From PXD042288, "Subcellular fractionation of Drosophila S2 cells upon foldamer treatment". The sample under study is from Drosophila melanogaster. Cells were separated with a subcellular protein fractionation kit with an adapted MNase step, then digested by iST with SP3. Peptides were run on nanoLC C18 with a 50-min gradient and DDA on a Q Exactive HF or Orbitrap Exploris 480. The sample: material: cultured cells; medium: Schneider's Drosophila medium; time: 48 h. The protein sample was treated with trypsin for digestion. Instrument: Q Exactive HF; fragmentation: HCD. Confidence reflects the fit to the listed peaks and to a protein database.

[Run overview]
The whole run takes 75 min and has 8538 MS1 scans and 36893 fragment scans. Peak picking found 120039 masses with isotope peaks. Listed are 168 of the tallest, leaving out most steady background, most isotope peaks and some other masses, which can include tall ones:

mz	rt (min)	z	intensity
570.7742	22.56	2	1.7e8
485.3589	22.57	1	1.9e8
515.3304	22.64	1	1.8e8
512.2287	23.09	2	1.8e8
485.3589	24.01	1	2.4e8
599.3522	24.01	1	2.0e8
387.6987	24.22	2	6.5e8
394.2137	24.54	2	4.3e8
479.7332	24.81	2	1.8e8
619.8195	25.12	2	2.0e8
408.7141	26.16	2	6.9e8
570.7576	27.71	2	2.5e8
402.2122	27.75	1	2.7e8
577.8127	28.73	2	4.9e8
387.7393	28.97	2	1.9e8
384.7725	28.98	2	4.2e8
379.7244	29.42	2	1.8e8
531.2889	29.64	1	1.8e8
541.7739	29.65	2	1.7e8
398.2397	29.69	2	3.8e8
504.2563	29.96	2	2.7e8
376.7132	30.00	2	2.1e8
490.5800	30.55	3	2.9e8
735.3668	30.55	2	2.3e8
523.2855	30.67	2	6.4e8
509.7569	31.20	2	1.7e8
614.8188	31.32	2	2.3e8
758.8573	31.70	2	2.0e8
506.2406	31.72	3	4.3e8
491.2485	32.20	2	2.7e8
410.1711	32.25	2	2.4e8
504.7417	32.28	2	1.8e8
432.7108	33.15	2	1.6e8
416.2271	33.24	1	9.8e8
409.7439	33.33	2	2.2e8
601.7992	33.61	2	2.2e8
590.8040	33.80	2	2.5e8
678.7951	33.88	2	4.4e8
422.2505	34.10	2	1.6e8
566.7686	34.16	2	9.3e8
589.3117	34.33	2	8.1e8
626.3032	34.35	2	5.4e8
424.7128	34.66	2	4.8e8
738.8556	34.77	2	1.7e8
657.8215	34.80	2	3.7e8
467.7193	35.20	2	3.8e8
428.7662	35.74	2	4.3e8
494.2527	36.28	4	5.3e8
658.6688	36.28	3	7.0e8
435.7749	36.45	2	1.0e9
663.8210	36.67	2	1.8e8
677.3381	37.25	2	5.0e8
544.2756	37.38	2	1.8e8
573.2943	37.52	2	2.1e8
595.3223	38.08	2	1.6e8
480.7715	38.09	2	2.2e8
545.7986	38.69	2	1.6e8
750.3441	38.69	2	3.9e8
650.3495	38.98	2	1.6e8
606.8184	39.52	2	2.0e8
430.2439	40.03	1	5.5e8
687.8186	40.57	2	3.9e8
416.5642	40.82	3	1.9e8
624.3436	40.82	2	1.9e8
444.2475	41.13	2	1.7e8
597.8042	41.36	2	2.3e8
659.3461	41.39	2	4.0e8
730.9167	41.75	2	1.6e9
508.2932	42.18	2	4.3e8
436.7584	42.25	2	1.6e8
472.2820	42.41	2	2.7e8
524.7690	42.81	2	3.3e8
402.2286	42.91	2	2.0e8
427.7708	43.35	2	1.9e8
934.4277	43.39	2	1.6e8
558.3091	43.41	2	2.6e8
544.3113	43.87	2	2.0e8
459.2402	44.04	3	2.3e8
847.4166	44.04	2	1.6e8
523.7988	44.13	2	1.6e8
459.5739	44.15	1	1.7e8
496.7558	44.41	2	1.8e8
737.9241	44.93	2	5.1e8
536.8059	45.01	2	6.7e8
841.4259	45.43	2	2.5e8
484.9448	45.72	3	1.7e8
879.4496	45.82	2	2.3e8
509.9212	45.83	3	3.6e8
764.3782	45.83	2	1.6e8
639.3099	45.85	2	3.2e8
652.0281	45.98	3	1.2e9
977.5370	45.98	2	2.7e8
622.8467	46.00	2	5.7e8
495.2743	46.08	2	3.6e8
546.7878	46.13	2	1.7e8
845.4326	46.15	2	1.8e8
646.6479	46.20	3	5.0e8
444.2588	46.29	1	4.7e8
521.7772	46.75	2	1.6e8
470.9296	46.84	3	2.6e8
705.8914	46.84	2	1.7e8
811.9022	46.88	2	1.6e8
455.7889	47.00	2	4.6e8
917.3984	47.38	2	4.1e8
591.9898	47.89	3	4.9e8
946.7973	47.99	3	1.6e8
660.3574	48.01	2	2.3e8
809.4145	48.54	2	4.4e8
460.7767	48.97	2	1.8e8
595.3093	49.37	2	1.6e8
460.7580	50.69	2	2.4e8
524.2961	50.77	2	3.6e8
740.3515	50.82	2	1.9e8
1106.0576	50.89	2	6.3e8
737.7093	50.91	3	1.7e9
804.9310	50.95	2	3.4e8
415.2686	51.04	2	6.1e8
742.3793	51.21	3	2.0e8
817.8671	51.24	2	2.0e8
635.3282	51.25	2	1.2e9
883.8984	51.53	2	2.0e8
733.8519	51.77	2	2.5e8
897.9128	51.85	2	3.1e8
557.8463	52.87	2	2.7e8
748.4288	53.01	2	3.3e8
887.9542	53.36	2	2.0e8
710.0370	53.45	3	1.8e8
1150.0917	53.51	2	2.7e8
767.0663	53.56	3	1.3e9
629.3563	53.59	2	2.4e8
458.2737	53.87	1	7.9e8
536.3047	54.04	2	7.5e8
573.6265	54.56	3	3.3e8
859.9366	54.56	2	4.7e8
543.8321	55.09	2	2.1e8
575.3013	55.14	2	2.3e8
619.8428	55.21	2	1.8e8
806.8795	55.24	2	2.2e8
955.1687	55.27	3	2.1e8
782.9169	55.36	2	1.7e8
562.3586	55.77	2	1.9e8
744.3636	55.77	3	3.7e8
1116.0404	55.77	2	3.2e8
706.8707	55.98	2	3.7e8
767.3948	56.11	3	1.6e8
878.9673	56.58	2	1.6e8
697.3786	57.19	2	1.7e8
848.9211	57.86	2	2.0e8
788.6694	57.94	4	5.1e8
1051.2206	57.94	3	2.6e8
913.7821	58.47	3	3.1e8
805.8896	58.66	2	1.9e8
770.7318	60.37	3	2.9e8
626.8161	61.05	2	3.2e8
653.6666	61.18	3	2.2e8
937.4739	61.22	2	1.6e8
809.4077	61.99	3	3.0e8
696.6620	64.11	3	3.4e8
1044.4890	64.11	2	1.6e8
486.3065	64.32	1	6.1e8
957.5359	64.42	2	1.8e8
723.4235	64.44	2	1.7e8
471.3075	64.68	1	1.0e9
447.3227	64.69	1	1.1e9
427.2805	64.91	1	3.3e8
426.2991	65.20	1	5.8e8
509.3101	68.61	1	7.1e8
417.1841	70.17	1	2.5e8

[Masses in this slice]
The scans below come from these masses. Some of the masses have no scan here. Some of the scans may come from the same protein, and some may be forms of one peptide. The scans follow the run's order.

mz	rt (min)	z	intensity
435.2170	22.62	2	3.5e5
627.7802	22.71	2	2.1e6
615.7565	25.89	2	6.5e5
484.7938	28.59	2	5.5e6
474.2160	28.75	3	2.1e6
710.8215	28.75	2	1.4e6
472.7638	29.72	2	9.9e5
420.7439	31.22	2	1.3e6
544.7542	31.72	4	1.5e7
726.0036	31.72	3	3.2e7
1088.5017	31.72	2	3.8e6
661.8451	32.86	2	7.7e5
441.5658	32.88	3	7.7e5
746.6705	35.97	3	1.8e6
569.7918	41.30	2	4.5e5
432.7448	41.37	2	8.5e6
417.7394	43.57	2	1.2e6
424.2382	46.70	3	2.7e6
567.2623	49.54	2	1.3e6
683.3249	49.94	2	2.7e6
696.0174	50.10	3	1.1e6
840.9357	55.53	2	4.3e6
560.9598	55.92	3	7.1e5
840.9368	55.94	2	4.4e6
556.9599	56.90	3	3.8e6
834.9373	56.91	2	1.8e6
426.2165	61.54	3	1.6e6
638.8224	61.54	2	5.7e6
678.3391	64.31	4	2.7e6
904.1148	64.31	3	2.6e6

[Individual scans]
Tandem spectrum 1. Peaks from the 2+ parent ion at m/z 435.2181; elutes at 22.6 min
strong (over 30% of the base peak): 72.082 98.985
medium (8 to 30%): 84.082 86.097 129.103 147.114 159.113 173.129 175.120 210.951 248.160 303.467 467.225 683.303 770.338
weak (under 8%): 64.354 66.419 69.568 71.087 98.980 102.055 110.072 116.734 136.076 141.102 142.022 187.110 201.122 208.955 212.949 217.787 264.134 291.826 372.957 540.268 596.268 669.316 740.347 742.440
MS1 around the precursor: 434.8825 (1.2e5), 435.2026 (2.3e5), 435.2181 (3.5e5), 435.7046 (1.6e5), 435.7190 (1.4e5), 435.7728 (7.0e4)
Best match: VTEYETK
Reliability: 95%
Other candidates: n/a
Source protein: Trehalase (Treh, Q9W2M2)
Interpreted peaks:
imm(V) 72.082
imm(K-NH3) 84.082
imm(E) 102.055
y1-H2O 129.103
imm(Y) 136.076
y1 147.114
a2 173.129
b2 201.122
y2 248.160
y4 540.268
y5 669.316

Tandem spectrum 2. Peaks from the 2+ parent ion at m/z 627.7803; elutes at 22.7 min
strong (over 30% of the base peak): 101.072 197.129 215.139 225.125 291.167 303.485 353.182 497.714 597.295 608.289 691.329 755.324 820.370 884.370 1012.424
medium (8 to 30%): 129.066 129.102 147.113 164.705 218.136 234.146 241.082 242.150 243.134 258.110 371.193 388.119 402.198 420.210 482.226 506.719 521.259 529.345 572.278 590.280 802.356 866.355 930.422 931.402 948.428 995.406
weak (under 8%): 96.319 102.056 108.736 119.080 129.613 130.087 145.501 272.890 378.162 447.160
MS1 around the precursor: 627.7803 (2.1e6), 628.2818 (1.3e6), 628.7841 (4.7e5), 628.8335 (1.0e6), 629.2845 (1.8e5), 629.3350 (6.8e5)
Best match: QELEM(ox)EYTVP
Reliability: 95%
Other candidates: n/a
Source protein: LD18233p (Pbp95, Q9VHX0)
Interpreted peaks:
a1 101.072
imm(E) 102.056
y2-H2O 197.129
y2 215.139
internal-EL-H2O 225.125
b2-NH3 241.082
internal-EL 243.134
b2 258.110
b3-H2O 353.182
b3 371.193
b4-H2O 482.226
y5-H2O 590.280
y5 608.289
y6-CH4SO 691.329
y6 755.324
y7-CH4SO 820.370
y7-H2O 866.355
y7 884.370

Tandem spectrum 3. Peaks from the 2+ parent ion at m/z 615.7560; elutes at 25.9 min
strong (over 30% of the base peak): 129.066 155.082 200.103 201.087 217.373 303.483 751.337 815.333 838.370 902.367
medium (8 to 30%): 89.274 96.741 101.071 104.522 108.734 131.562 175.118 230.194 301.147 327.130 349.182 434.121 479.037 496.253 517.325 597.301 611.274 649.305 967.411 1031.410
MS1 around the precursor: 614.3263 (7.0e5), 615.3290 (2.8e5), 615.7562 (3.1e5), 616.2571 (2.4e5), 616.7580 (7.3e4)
Best match: AGAESGM(ox)DFSSR
Reliability: 99%
Other candidates: n/a
Source protein: Trehalase (Treh, Q9W2M2)
Interpreted peaks:
a2 101.071
b2 129.066
y1 175.118
b3 200.103
internal-AE 201.087
y3 349.182
y4 496.253
y5 611.274
y7-CH4SO 751.337
y7 815.333
y8-CH4SO 838.370
y8 902.367
y9-CH4SO 967.411
y9 1031.410

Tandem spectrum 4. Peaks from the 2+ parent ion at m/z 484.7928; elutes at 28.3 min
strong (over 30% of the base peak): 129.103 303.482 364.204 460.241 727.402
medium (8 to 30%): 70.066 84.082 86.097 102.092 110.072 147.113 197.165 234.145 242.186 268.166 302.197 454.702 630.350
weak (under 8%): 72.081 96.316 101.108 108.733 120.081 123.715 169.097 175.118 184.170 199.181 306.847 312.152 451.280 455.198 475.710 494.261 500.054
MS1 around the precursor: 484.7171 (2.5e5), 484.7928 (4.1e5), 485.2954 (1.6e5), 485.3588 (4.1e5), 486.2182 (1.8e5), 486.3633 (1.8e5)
Best match: KLPAVPESK
Reliability: 99%
Other candidates: n/a
Source protein: Large ribosomal subunit protein uL30 (RpL7, P32100)
Interpreted peaks:
imm(P) 70.066
imm(V) 72.081
imm(K-NH3) 84.082
imm(L/I) 86.097
a1 101.108
y1-H2O 129.103
y1 147.113
internal-PA 169.097
y2 234.145
b2 242.186
internal-PAV 268.166
y7^2+ 364.204
y4 460.241
internal-PAVPE 494.261
y6 630.350
y7 727.402

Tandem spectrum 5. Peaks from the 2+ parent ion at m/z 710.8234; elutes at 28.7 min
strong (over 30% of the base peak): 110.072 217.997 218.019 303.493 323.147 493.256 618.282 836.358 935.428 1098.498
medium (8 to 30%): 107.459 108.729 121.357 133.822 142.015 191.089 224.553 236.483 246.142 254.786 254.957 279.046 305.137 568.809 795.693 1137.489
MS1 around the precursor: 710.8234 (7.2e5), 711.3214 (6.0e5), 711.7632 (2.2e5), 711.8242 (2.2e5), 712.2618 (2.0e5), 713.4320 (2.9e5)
Best match: ANHYVNGGDFGNR
Reliability: 90%
Other candidates: n/a
Source protein: Large ribosomal subunit protein uL30 (RpL7, P32100)
Interpreted peaks:
imm(H) 110.072
b3-H2O 305.137
b3 323.147
y4 493.256
y11^2+ 618.282
y8 836.358
y9 935.428
y10 1098.498

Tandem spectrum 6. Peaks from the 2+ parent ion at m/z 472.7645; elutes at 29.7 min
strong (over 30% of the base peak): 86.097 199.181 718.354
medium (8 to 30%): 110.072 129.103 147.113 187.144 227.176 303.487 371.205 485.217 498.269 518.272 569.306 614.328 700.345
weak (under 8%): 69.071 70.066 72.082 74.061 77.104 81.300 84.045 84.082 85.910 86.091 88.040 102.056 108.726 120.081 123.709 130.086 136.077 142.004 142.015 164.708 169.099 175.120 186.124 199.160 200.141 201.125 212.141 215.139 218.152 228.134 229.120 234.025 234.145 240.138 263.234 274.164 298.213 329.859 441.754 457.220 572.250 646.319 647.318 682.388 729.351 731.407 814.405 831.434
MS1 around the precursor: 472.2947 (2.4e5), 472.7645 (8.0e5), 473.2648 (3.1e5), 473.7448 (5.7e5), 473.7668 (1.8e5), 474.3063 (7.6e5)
Best match: LIAEFHSK
Reliability: 99%
Other candidates: n/a
Source protein: Trehalase (Treh, Q9W2M2)
Interpreted peaks:
imm(E-H2O) 84.045
imm(K-NH3) 84.082
imm(L/I) 86.097
imm(E) 102.056
imm(H) 110.072
imm(F) 120.081
y1-H2O 129.103
y1-NH3 130.086
y1 147.113
a2 199.181
b2 227.176
y2 234.145
b3 298.213
y3 371.205
internal-AEFH 485.217
y4 518.272
y5 647.318
y6-H2O 700.345
y6 718.354
y7-NH3 814.405
y7 831.434

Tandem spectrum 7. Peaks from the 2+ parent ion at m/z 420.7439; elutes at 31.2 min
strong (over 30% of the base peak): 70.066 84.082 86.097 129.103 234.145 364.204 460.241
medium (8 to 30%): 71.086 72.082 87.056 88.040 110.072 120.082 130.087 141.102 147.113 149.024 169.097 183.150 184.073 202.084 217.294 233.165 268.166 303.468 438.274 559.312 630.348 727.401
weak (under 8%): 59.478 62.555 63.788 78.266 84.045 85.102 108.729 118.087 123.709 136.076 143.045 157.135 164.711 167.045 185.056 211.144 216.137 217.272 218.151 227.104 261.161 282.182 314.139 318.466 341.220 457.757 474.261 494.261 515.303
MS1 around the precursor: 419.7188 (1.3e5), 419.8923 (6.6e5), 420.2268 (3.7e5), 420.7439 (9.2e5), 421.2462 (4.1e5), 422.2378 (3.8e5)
Compared with scan 4, this peptide measures about 128.10 Da lighter. Shared peaks include that scan's y1, y2, y4, y6, y7 and y7^2+.
Best match: LPAVPESK
Reliability: 99%
Other candidates: n/a
Source protein: Large ribosomal subunit protein uL30 (RpL7, P32100)
Interpreted peaks:
imm(P) 70.066
imm(V) 72.082
imm(E-H2O) 84.045
imm(K-NH3) 84.082
imm(L/I) 86.097
y1-H2O 129.103
y1-NH3 130.087
internal-PA-CO 141.102
y1 147.113
internal-PA 169.097
a2 183.150
b2 211.144
y2-H2O 216.137
internal-PE 227.104
y2 234.145
internal-PAV 268.166
b3 282.182
y7^2+ 364.204
y4 460.241
internal-PAVPE 494.261
y5 559.312
y6 630.348
y7 727.401

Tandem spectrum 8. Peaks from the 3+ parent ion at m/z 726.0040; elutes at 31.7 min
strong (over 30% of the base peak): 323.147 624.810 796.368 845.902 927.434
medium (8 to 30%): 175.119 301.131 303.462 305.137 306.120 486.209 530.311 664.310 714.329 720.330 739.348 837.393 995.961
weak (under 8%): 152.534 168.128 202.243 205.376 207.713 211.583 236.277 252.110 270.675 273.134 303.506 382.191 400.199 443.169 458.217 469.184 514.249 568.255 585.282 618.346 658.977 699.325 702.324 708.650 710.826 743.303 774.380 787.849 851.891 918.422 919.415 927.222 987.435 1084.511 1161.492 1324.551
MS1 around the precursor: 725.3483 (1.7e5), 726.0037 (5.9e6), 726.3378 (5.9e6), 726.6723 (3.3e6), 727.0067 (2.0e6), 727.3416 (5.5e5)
Best match: ANHYVNGGDFGNREDQINR
Reliability: 99%
Other candidates: n/a
Source protein: Large ribosomal subunit protein uL30 (RpL7, P32100)
Interpreted peaks:
y1 175.119
internal-NH 252.110
internal-HY-CO 273.134
internal-HY 301.131
b3-H2O 305.137
b3-NH3 306.120
b3 323.147
internal-HYV 400.199
a4 458.217
b4-NH3 469.184
b4 486.209
y8-NH3^2+ 514.249
y4 530.311
b5-NH3 568.255
b5 585.282
y10^2+ 624.810
y17^3+ 664.310
b6 699.325
y12-NH3^2+ 702.324
y12^2+ 710.826
prec-NH3^3+ 720.330
y13^2+ 739.348
y6 774.380
y14-NH3^2+ 787.849
y14^2+ 796.368
y15-NH3^2+ 837.393
y15^2+ 845.902
y16-H2O^2+ 918.422
y16^2+ 927.434
y17^2+ 995.961
y9-NH3 1084.511

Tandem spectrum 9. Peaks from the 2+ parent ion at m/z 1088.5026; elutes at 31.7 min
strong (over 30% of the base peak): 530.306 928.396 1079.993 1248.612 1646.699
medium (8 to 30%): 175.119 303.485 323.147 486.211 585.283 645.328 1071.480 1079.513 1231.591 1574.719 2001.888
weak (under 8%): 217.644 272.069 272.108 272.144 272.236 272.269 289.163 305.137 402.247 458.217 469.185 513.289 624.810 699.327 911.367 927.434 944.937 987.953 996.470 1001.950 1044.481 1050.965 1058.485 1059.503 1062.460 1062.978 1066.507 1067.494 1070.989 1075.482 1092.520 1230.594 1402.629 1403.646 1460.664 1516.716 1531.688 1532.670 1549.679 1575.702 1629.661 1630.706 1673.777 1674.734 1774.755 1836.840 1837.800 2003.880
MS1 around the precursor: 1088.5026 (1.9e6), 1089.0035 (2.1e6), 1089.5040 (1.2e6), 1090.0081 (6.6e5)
Same neutral mass as scan 8, in a different charge state and at about the same time. Recurring here: scan 8's b3, b4, b5, b6, y1, y4, y10^2+ and y16^2+.
Best match: ANHYVNGGDFGNREDQINR
Reliability: 99%
Other candidates: n/a
Source protein: Large ribosomal subunit protein uL30 (RpL7, P32100)
Interpreted peaks:
y1 175.119
y2 289.163
b3-H2O 305.137
b3 323.147
y3 402.247
a4 458.217
b4-NH3 469.185
b4 486.211
y4 530.306
b5 585.283
y10^2+ 624.810
y5 645.328
b6 699.327
b9-NH3 911.367
y16^2+ 927.434
b9 928.396
prec-NH3^2+ 1079.993
y10-H2O 1230.594
y10-NH3 1231.591
y10 1248.612
b13 1402.629
y12-NH3 1403.646
y13-NH3 1460.664
b15-NH3 1629.661
b15 1646.699
y15-NH3 1673.777
b16 1774.755
y16-NH3 1836.840
b18 2001.888

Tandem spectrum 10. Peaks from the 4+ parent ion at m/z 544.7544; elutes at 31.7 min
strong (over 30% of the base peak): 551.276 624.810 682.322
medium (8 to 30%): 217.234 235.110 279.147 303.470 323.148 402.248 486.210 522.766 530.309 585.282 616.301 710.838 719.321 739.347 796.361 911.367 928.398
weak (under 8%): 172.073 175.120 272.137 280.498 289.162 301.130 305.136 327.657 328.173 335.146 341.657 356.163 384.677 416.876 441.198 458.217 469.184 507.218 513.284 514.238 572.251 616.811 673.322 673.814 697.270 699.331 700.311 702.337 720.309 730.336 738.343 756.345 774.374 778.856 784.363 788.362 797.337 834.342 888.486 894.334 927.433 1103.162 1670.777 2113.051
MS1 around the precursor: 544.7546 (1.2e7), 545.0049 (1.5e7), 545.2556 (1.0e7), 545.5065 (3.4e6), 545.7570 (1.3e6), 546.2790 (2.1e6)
Same neutral mass as scan 8, in a different charge state and at about the same time. Recurring here: scan 8's y1, y4, y6, y10^2+, y12^2+, y13^2+, y14^2+ and y16^2+.
Best match: ANHYVNGGDFGNREDQINR
Reliability: 99%
Other candidates: n/a
Source protein: Large ribosomal subunit protein uL30 (RpL7, P32100)
Interpreted peaks:
internal-NG 172.073
y1 175.120
y2-NH3 272.137
y2 289.162
internal-HY 301.130
b3-H2O 305.136
b3 323.148
internal-GNR 328.173
b6-NH3^2+ 341.657
y3 402.248
y10^3+ 416.876
a4 458.217
b4-NH3 469.184
b4 486.210
y4-NH3 513.284
y8^2+ 522.766
y4 530.309
y9^2+ 551.276
b5 585.282
y10-NH3^2+ 616.301
y10^2+ 624.810
y11-H2O^2+ 673.322
y11-NH3^2+ 673.814
y11^2+ 682.322
b6 699.331
y18^3+ 702.337
y12^2+ 710.838
y13-H2O^2+ 730.336
b7-H2O 738.343
y13^2+ 739.347
b7 756.345
y6 774.374
y14^2+ 796.361
b9-NH3 911.367
y16^2+ 927.433
b9 928.398

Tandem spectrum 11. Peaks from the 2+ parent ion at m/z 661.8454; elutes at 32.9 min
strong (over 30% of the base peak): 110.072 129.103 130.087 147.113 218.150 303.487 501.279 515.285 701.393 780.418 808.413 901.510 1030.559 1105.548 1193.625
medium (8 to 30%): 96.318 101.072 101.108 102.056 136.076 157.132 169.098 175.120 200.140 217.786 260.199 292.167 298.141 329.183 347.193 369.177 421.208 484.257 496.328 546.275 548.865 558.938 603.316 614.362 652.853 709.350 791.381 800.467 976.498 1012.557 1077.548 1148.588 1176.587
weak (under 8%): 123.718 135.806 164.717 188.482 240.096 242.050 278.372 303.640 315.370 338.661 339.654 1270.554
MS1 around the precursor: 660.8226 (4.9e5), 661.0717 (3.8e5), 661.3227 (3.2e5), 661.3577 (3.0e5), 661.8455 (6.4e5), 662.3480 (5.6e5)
Best match: RNQFYVPAEAK
Reliability: 99%
Other candidates: n/a
Source protein: Large ribosomal subunit protein uL30 (RpL7, P32100)
Interpreted peaks:
imm(Q) 101.072
imm(K) 101.108
imm(E) 102.056
y1-H2O 129.103
y1-NH3 130.087
imm(Y) 136.076
y1 147.113
y2-H2O 200.140
y2 218.150
internal-PAE 298.141
y3-H2O 329.183
y3 347.193
internal-PAEA 369.177
y5 515.285
b4 546.275
y6 614.362
prec-H2O^2+ 652.853
b5 709.350
a6 780.418
b6-NH3 791.381
b6 808.413
b8 976.498
a9 1077.548
b9 1105.548
y10-H2O 1148.588
b10 1176.587

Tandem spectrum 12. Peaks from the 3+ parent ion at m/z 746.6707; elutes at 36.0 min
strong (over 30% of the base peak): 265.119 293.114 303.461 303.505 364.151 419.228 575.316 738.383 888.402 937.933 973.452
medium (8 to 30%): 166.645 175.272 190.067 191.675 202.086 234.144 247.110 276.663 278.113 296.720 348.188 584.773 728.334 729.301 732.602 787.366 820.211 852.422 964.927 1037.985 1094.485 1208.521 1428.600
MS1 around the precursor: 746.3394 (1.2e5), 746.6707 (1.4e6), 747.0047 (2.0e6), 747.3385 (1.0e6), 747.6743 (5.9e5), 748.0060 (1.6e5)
Best match: unassigned

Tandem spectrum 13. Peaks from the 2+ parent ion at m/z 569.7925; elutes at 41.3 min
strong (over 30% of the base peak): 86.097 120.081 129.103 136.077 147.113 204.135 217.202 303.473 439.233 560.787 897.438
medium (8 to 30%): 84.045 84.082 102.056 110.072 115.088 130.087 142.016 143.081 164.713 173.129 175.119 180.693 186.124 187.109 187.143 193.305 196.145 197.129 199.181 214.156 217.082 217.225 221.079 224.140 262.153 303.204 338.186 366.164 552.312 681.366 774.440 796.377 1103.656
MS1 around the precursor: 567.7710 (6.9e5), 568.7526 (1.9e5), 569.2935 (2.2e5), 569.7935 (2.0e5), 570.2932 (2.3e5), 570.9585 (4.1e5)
Best match: QLTDELTYR
Reliability: 99%
Other candidates: n/a
Source protein: IP10160p (Dmel\CG7550, Q9VSD8)
Interpreted peaks:
imm(E-H2O) 84.045
imm(L/I) 86.097
imm(E) 102.056
imm(Y) 136.077
y1 175.119
a2 214.156
b2-H2O 224.140
y2 338.186
y3 439.233
y4 552.312
prec-H2O^2+ 560.787
y5 681.366
y6 796.377
y7 897.438

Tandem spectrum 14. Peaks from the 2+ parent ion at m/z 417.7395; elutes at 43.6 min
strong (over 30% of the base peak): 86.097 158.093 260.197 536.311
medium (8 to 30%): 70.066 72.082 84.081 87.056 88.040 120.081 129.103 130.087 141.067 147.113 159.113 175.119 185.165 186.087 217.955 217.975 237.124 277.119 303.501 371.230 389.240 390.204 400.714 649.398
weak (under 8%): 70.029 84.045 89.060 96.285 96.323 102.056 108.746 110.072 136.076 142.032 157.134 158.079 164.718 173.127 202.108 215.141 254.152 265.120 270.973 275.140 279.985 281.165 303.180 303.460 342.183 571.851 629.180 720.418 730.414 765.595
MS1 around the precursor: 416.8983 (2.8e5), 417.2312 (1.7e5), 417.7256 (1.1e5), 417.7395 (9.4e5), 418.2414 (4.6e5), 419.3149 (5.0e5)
Best match: NAIFELK
Reliability: 99%
Other candidates: n/a
Source protein: WD repeat-containing protein 55 homolog (CG14722, Q8T088)
Interpreted peaks:
imm(E-H2O) 84.045
imm(K-NH3) 84.081
imm(L/I) 86.097
a1 87.056
imm(E) 102.056
imm(F) 120.081
y1-H2O 129.103
y1-NH3 130.087
y1 147.113
a2 158.093
b2 186.087
y2 260.197
internal-FE 277.119
b3-H2O 281.165
y3-H2O 371.230
y3 389.240
internal-IFE 390.204
y4 536.311
y5 649.398
y6 720.418

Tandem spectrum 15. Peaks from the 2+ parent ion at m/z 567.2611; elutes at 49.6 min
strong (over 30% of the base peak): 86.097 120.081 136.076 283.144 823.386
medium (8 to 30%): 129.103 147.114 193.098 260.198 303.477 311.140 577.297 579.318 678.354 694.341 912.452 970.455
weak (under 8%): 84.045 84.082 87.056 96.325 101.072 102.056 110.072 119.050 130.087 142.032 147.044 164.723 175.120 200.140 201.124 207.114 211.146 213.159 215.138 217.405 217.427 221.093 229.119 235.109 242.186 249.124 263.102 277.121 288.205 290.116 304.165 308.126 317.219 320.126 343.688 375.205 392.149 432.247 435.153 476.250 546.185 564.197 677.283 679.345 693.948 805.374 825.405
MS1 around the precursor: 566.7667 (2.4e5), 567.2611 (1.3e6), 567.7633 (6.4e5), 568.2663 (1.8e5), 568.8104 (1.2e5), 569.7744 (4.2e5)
Best match: YFEDFGDIK
Reliability: 99%
Other candidates: n/a
Source protein: WD repeat-containing protein 55 homolog (CG14722, Q8T088)
Interpreted peaks:
imm(E-H2O) 84.045
imm(K-NH3) 84.082
imm(L/I) 86.097
imm(E) 102.056
imm(F) 120.081
y1-H2O 129.103
y1-NH3 130.087
imm(Y) 136.076
y1 147.114
internal-DI-CO 201.124
internal-DI 229.119
internal-DF-CO 235.109
y2-H2O 242.186
internal-FE-CO 249.124
y2 260.198
internal-DF 263.102
internal-FE 277.121
a2 283.144
b2 311.140
internal-DFG 320.126
internal-FED 392.149
y4 432.247
internal-DFGD 435.153
y5 579.318
y6 694.341
y7-H2O 805.374
y7 823.386
y8 970.455

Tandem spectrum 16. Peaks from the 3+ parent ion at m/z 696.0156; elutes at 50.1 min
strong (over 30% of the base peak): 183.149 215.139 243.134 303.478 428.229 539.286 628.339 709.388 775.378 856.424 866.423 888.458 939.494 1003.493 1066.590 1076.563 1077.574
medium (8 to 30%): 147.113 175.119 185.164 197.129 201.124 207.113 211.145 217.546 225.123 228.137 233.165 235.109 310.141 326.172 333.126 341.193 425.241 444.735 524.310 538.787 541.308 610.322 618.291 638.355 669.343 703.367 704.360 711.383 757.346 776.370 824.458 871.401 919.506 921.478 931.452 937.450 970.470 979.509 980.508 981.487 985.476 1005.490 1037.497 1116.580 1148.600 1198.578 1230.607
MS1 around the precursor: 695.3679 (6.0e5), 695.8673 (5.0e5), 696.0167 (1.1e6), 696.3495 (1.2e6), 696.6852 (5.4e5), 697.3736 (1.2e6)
Best match: VPLDVNAM(ox)NIDLM(ox)SISGHK
Reliability: 98%
Other candidates: n/a
Source protein: Cysteine desulfurase, mitochondrial (Nfs1, Q9VKD3)
Interpreted peaks:
y1 147.113
b2 197.129
internal-PLD 326.172
internal-NAM(ox) 333.126
y3 341.193
b4 425.241
y4 428.229
y8^2+ 444.735
b5 524.310
internal-PLDVN 539.286
y5 541.308
y6-H2O 610.322
y6 628.339
b6 638.355
b7 709.388
y7-CH4SO 711.383
y7 775.378
b8 856.424
y8 888.458
y9-CH4SO 939.494
b9 970.470
y9-H2O 985.476
y9 1003.493
y10 1116.580
b11 1198.578
y11 1230.607

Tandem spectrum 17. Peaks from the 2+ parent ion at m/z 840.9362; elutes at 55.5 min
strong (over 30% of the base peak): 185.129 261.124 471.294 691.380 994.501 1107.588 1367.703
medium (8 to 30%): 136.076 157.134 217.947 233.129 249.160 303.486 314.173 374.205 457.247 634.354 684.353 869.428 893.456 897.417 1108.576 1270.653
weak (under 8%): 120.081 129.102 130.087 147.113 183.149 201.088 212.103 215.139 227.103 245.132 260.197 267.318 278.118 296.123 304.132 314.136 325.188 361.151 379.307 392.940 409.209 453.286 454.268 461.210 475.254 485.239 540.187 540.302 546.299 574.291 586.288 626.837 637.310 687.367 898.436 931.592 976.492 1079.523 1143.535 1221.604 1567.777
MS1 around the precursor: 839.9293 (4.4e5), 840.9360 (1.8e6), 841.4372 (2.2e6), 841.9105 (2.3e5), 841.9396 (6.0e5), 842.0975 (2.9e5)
Best match: IAEPYITW(ox)GYPNLK
Reliability: 90%
Other candidates: n/a
Source protein: Large ribosomal subunit protein uL30 (RpL7, P32100)
Interpreted peaks:
y1-H2O 129.102
y1-NH3 130.087
imm(Y) 136.076
y1 147.113
a2 157.134
b2 185.129
internal-AE 201.088
internal-PN 212.103
internal-IT 215.139
internal-EP 227.103
internal-PY-CO 233.129
y2 260.197
internal-PY 261.124
internal-TW(ox) 304.132
b3 314.173
internal-PNL 325.188
internal-TW(ox)G 361.151
y4-H2O 453.286
y4-NH3 454.268
y4 471.294
internal-PYIT 475.254
b5 574.291
y5 634.354
y11^2+ 684.353
b6 687.367
y6 691.380
y7 893.456
y8-H2O 976.492
y8 994.501
y9 1107.588
y10 1270.653
y11 1367.703
y13 1567.777

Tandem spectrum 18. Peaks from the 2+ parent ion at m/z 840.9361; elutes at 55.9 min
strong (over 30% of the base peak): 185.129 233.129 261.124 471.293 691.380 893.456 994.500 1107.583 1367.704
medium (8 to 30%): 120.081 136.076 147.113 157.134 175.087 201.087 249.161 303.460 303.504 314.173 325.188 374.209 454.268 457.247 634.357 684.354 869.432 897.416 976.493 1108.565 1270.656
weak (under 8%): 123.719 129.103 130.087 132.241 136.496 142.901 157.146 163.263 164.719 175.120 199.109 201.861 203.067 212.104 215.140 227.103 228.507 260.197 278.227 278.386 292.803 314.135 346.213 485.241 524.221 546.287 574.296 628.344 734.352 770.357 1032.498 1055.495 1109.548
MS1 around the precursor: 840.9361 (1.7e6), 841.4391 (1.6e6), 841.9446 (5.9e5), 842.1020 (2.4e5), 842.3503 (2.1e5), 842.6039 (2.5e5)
The same precursor as scan 17 and at about the same time. Shared peaks include that scan's y5, y6, y7, y8, y9, y10, y11 and y11^2+.
Best match: IAEPYITW(ox)GYPNLK
Reliability: 90%
Other candidates: n/a
Source protein: Large ribosomal subunit protein uL30 (RpL7, P32100)
Interpreted peaks:
y1-H2O 129.103
y1-NH3 130.087
imm(Y) 136.076
y1 147.113
a2 157.134
b2 185.129
internal-EP-CO 199.109
internal-AE 201.087
internal-PN 212.104
internal-IT 215.140
internal-EP 227.103
internal-PY-CO 233.129
y2 260.197
internal-PY 261.124
b3 314.173
internal-PNL 325.188
internal-PYI 374.209
y4-NH3 454.268
y4 471.293
y5 634.357
y11^2+ 684.354
y6 691.380
internal-PYITW(ox)G 734.352
y7 893.456
y8-H2O 976.493
y8 994.500
y9 1107.583
y10 1270.656
y11 1367.704

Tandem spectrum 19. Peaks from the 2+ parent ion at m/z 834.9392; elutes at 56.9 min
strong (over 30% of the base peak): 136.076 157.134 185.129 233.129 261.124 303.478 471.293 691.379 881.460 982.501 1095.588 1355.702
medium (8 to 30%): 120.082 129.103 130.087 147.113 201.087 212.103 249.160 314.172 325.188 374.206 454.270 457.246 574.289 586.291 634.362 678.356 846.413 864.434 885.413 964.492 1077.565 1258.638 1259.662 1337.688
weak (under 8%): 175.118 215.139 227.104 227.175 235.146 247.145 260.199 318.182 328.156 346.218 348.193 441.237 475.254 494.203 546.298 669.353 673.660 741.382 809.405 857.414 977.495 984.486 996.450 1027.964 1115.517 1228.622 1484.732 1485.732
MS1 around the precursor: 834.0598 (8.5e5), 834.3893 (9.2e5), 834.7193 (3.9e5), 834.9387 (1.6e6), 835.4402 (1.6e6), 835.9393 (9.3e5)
Against scan 18, this peptide measures about 11.99 Da lighter. The peaks in common include that scan's b2, b3, y1, y2, y4, y5 and y6. Shifted by that mass: that scan's y7 to 881.460, y8 to 982.501, y9 to 1095.588, y10 to 1258.638, y11 to 1355.702.
Best match: IAEPYITW(kyn)GYPNLK
Reliability: 90%
Other candidates: n/a
Source protein: Large ribosomal subunit protein uL30 (RpL7, P32100)
Interpreted peaks:
y1-H2O 129.103
y1-NH3 130.087
imm(Y) 136.076
y1 147.113
a2 157.134
b2 185.129
internal-AE 201.087
internal-PN 212.103
internal-IT 215.139
internal-EP 227.104
internal-PY-CO 233.129
y2 260.199
internal-PY 261.124
b3 314.172
internal-PNL 325.188
internal-PYI 374.206
y4-NH3 454.270
y4 471.293
internal-PYIT 475.254
b5 574.289
y5 634.362
y11^2+ 678.356
y6 691.379
y7-NH3 864.434
y7 881.460
y8-H2O 964.492
y8 982.501
y9-H2O 1077.565
y9 1095.588
y10 1258.638
y11-H2O 1337.688
y11 1355.702
y12 1484.732
y12 isotope 1485.732

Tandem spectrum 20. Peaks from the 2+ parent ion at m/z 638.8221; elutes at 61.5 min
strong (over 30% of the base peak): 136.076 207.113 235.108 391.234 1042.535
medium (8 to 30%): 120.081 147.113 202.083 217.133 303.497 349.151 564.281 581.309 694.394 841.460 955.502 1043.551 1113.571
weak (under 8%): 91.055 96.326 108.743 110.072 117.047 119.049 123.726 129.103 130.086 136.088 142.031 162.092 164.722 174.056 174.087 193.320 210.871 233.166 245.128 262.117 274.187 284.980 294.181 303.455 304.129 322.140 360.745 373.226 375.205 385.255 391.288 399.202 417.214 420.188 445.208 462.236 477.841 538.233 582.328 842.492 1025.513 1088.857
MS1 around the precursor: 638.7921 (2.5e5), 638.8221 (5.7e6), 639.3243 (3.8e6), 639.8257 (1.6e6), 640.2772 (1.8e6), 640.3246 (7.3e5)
Best match: YASNFLW(kyn)PFK
Reliability: 90%
Other candidates: n/a
Source protein: Large ribosomal subunit protein uL30 (RpL7, P32100)
Interpreted peaks:
imm(F) 120.081
y1-H2O 129.103
y1-NH3 130.086
imm(Y) 136.076
y1 147.113
internal-SN-CO 174.087
internal-SN 202.083
a2 207.113
internal-PF-CO 217.133
b2 235.108
internal-PF 245.128
internal-NF 262.117
y2 294.181
b3-H2O 304.129
b3 322.140
internal-SNF 349.151
y3-H2O 373.226
internal-NFL 375.205
y3 391.234
internal-ASNF 420.188
internal-SNFL 462.236
y4-NH3 564.281
y4 581.309
y5 694.394
y6 841.460
y7 955.502
y8-NH3 1025.513
y8 1042.535
y9 1113.571

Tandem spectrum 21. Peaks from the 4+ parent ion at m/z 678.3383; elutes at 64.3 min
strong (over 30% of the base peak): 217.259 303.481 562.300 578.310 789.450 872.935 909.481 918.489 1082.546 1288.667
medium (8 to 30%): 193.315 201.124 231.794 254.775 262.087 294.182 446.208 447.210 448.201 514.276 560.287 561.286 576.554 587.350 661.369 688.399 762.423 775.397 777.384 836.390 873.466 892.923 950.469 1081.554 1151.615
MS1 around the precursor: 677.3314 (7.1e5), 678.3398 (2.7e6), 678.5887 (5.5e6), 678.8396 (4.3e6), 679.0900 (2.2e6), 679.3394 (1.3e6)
Best match: QAHQIQC[+58.0055]VEDLVHEIFTVGPNFK
Reliability: 90%
Other candidates: n/a
Source protein: Large ribosomal subunit protein uL30 (RpL7, P32100)
Interpreted peaks:
internal-TV 201.124
y2 294.182
b4-H2O 447.210
b4-NH3 448.201
b5-H2O 560.287
b5-NH3 561.286
y5 562.300
b5 578.310
y6 661.369
y7 762.423
b14-NH3^2+ 836.390
y15^2+ 872.935
b15-NH3^2+ 892.923
y8 909.481
y10 1151.615
y11 1288.667

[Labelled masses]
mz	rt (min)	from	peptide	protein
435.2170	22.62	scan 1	VTEYETK	Treh
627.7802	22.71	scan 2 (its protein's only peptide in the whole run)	QELEM(ox)EYTVP	Pbp95 (rests on one peptide)
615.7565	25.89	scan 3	AGAESGM(ox)DFSSR	Treh
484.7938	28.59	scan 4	KLPAVPESK	RpL7
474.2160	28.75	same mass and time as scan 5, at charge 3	ANHYVNGGDFGNR	RpL7
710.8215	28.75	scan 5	ANHYVNGGDFGNR	RpL7
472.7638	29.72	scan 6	LIAEFHSK	Treh
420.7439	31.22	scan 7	LPAVPESK	RpL7
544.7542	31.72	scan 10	ANHYVNGGDFGNREDQINR	RpL7
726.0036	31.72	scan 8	ANHYVNGGDFGNREDQINR	RpL7
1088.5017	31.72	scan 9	ANHYVNGGDFGNREDQINR	RpL7
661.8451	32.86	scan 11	RNQFYVPAEAK	RpL7
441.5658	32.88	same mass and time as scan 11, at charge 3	RNQFYVPAEAK	RpL7
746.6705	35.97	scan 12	unlabelled	-
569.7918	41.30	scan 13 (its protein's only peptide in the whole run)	QLTDELTYR	IP10160p (Q9VSD8) (rests on one peptide)
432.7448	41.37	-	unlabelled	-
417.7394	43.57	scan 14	NAIFELK	CG14722
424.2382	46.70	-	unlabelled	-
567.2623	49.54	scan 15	YFEDFGDIK	CG14722
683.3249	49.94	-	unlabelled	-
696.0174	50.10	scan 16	VPLDVNAM(ox)NIDLM(ox)SISGHK	Nfs1
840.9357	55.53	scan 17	IAEPYITW(ox)GYPNLK	RpL7
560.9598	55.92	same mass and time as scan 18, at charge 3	IAEPYITW(ox)GYPNLK	RpL7
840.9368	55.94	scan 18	IAEPYITW(ox)GYPNLK	RpL7
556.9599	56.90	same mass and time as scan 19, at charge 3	IAEPYITW(kyn)GYPNLK	RpL7
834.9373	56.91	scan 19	IAEPYITW(kyn)GYPNLK	RpL7
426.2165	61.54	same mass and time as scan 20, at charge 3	YASNFLW(kyn)PFK	RpL7
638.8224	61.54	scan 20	YASNFLW(kyn)PFK	RpL7
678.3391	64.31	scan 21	QAHQIQC[+58.0055]VEDLVHEIFTVGPNFK	RpL7
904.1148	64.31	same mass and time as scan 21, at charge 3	QAHQIQC[+58.0055]VEDLVHEIFTVGPNFK	RpL7

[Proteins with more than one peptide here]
- Scans 1, 3 and 6: 3 peptides of Trehalase (Treh, Q9W2M2). These scans cover residues 336-347, 383-390 and 397-403 of its 596 residues.
- Scans 4, 5, 7, 8, 9, 10, 11, 17, 18, 19, 20 and 21: 8 peptides of Large ribosomal subunit protein uL30 (RpL7, P32100). These scans cover residues 13-21, 81-91, 138-151, 184-216 and 228-246 of its 252 residues.
- Scans 14 and 15: 2 peptides of WD repeat-containing protein 55 homolog (CG14722, Q8T088). These scans cover residues 275-281 and 441-449 of its 498 residues.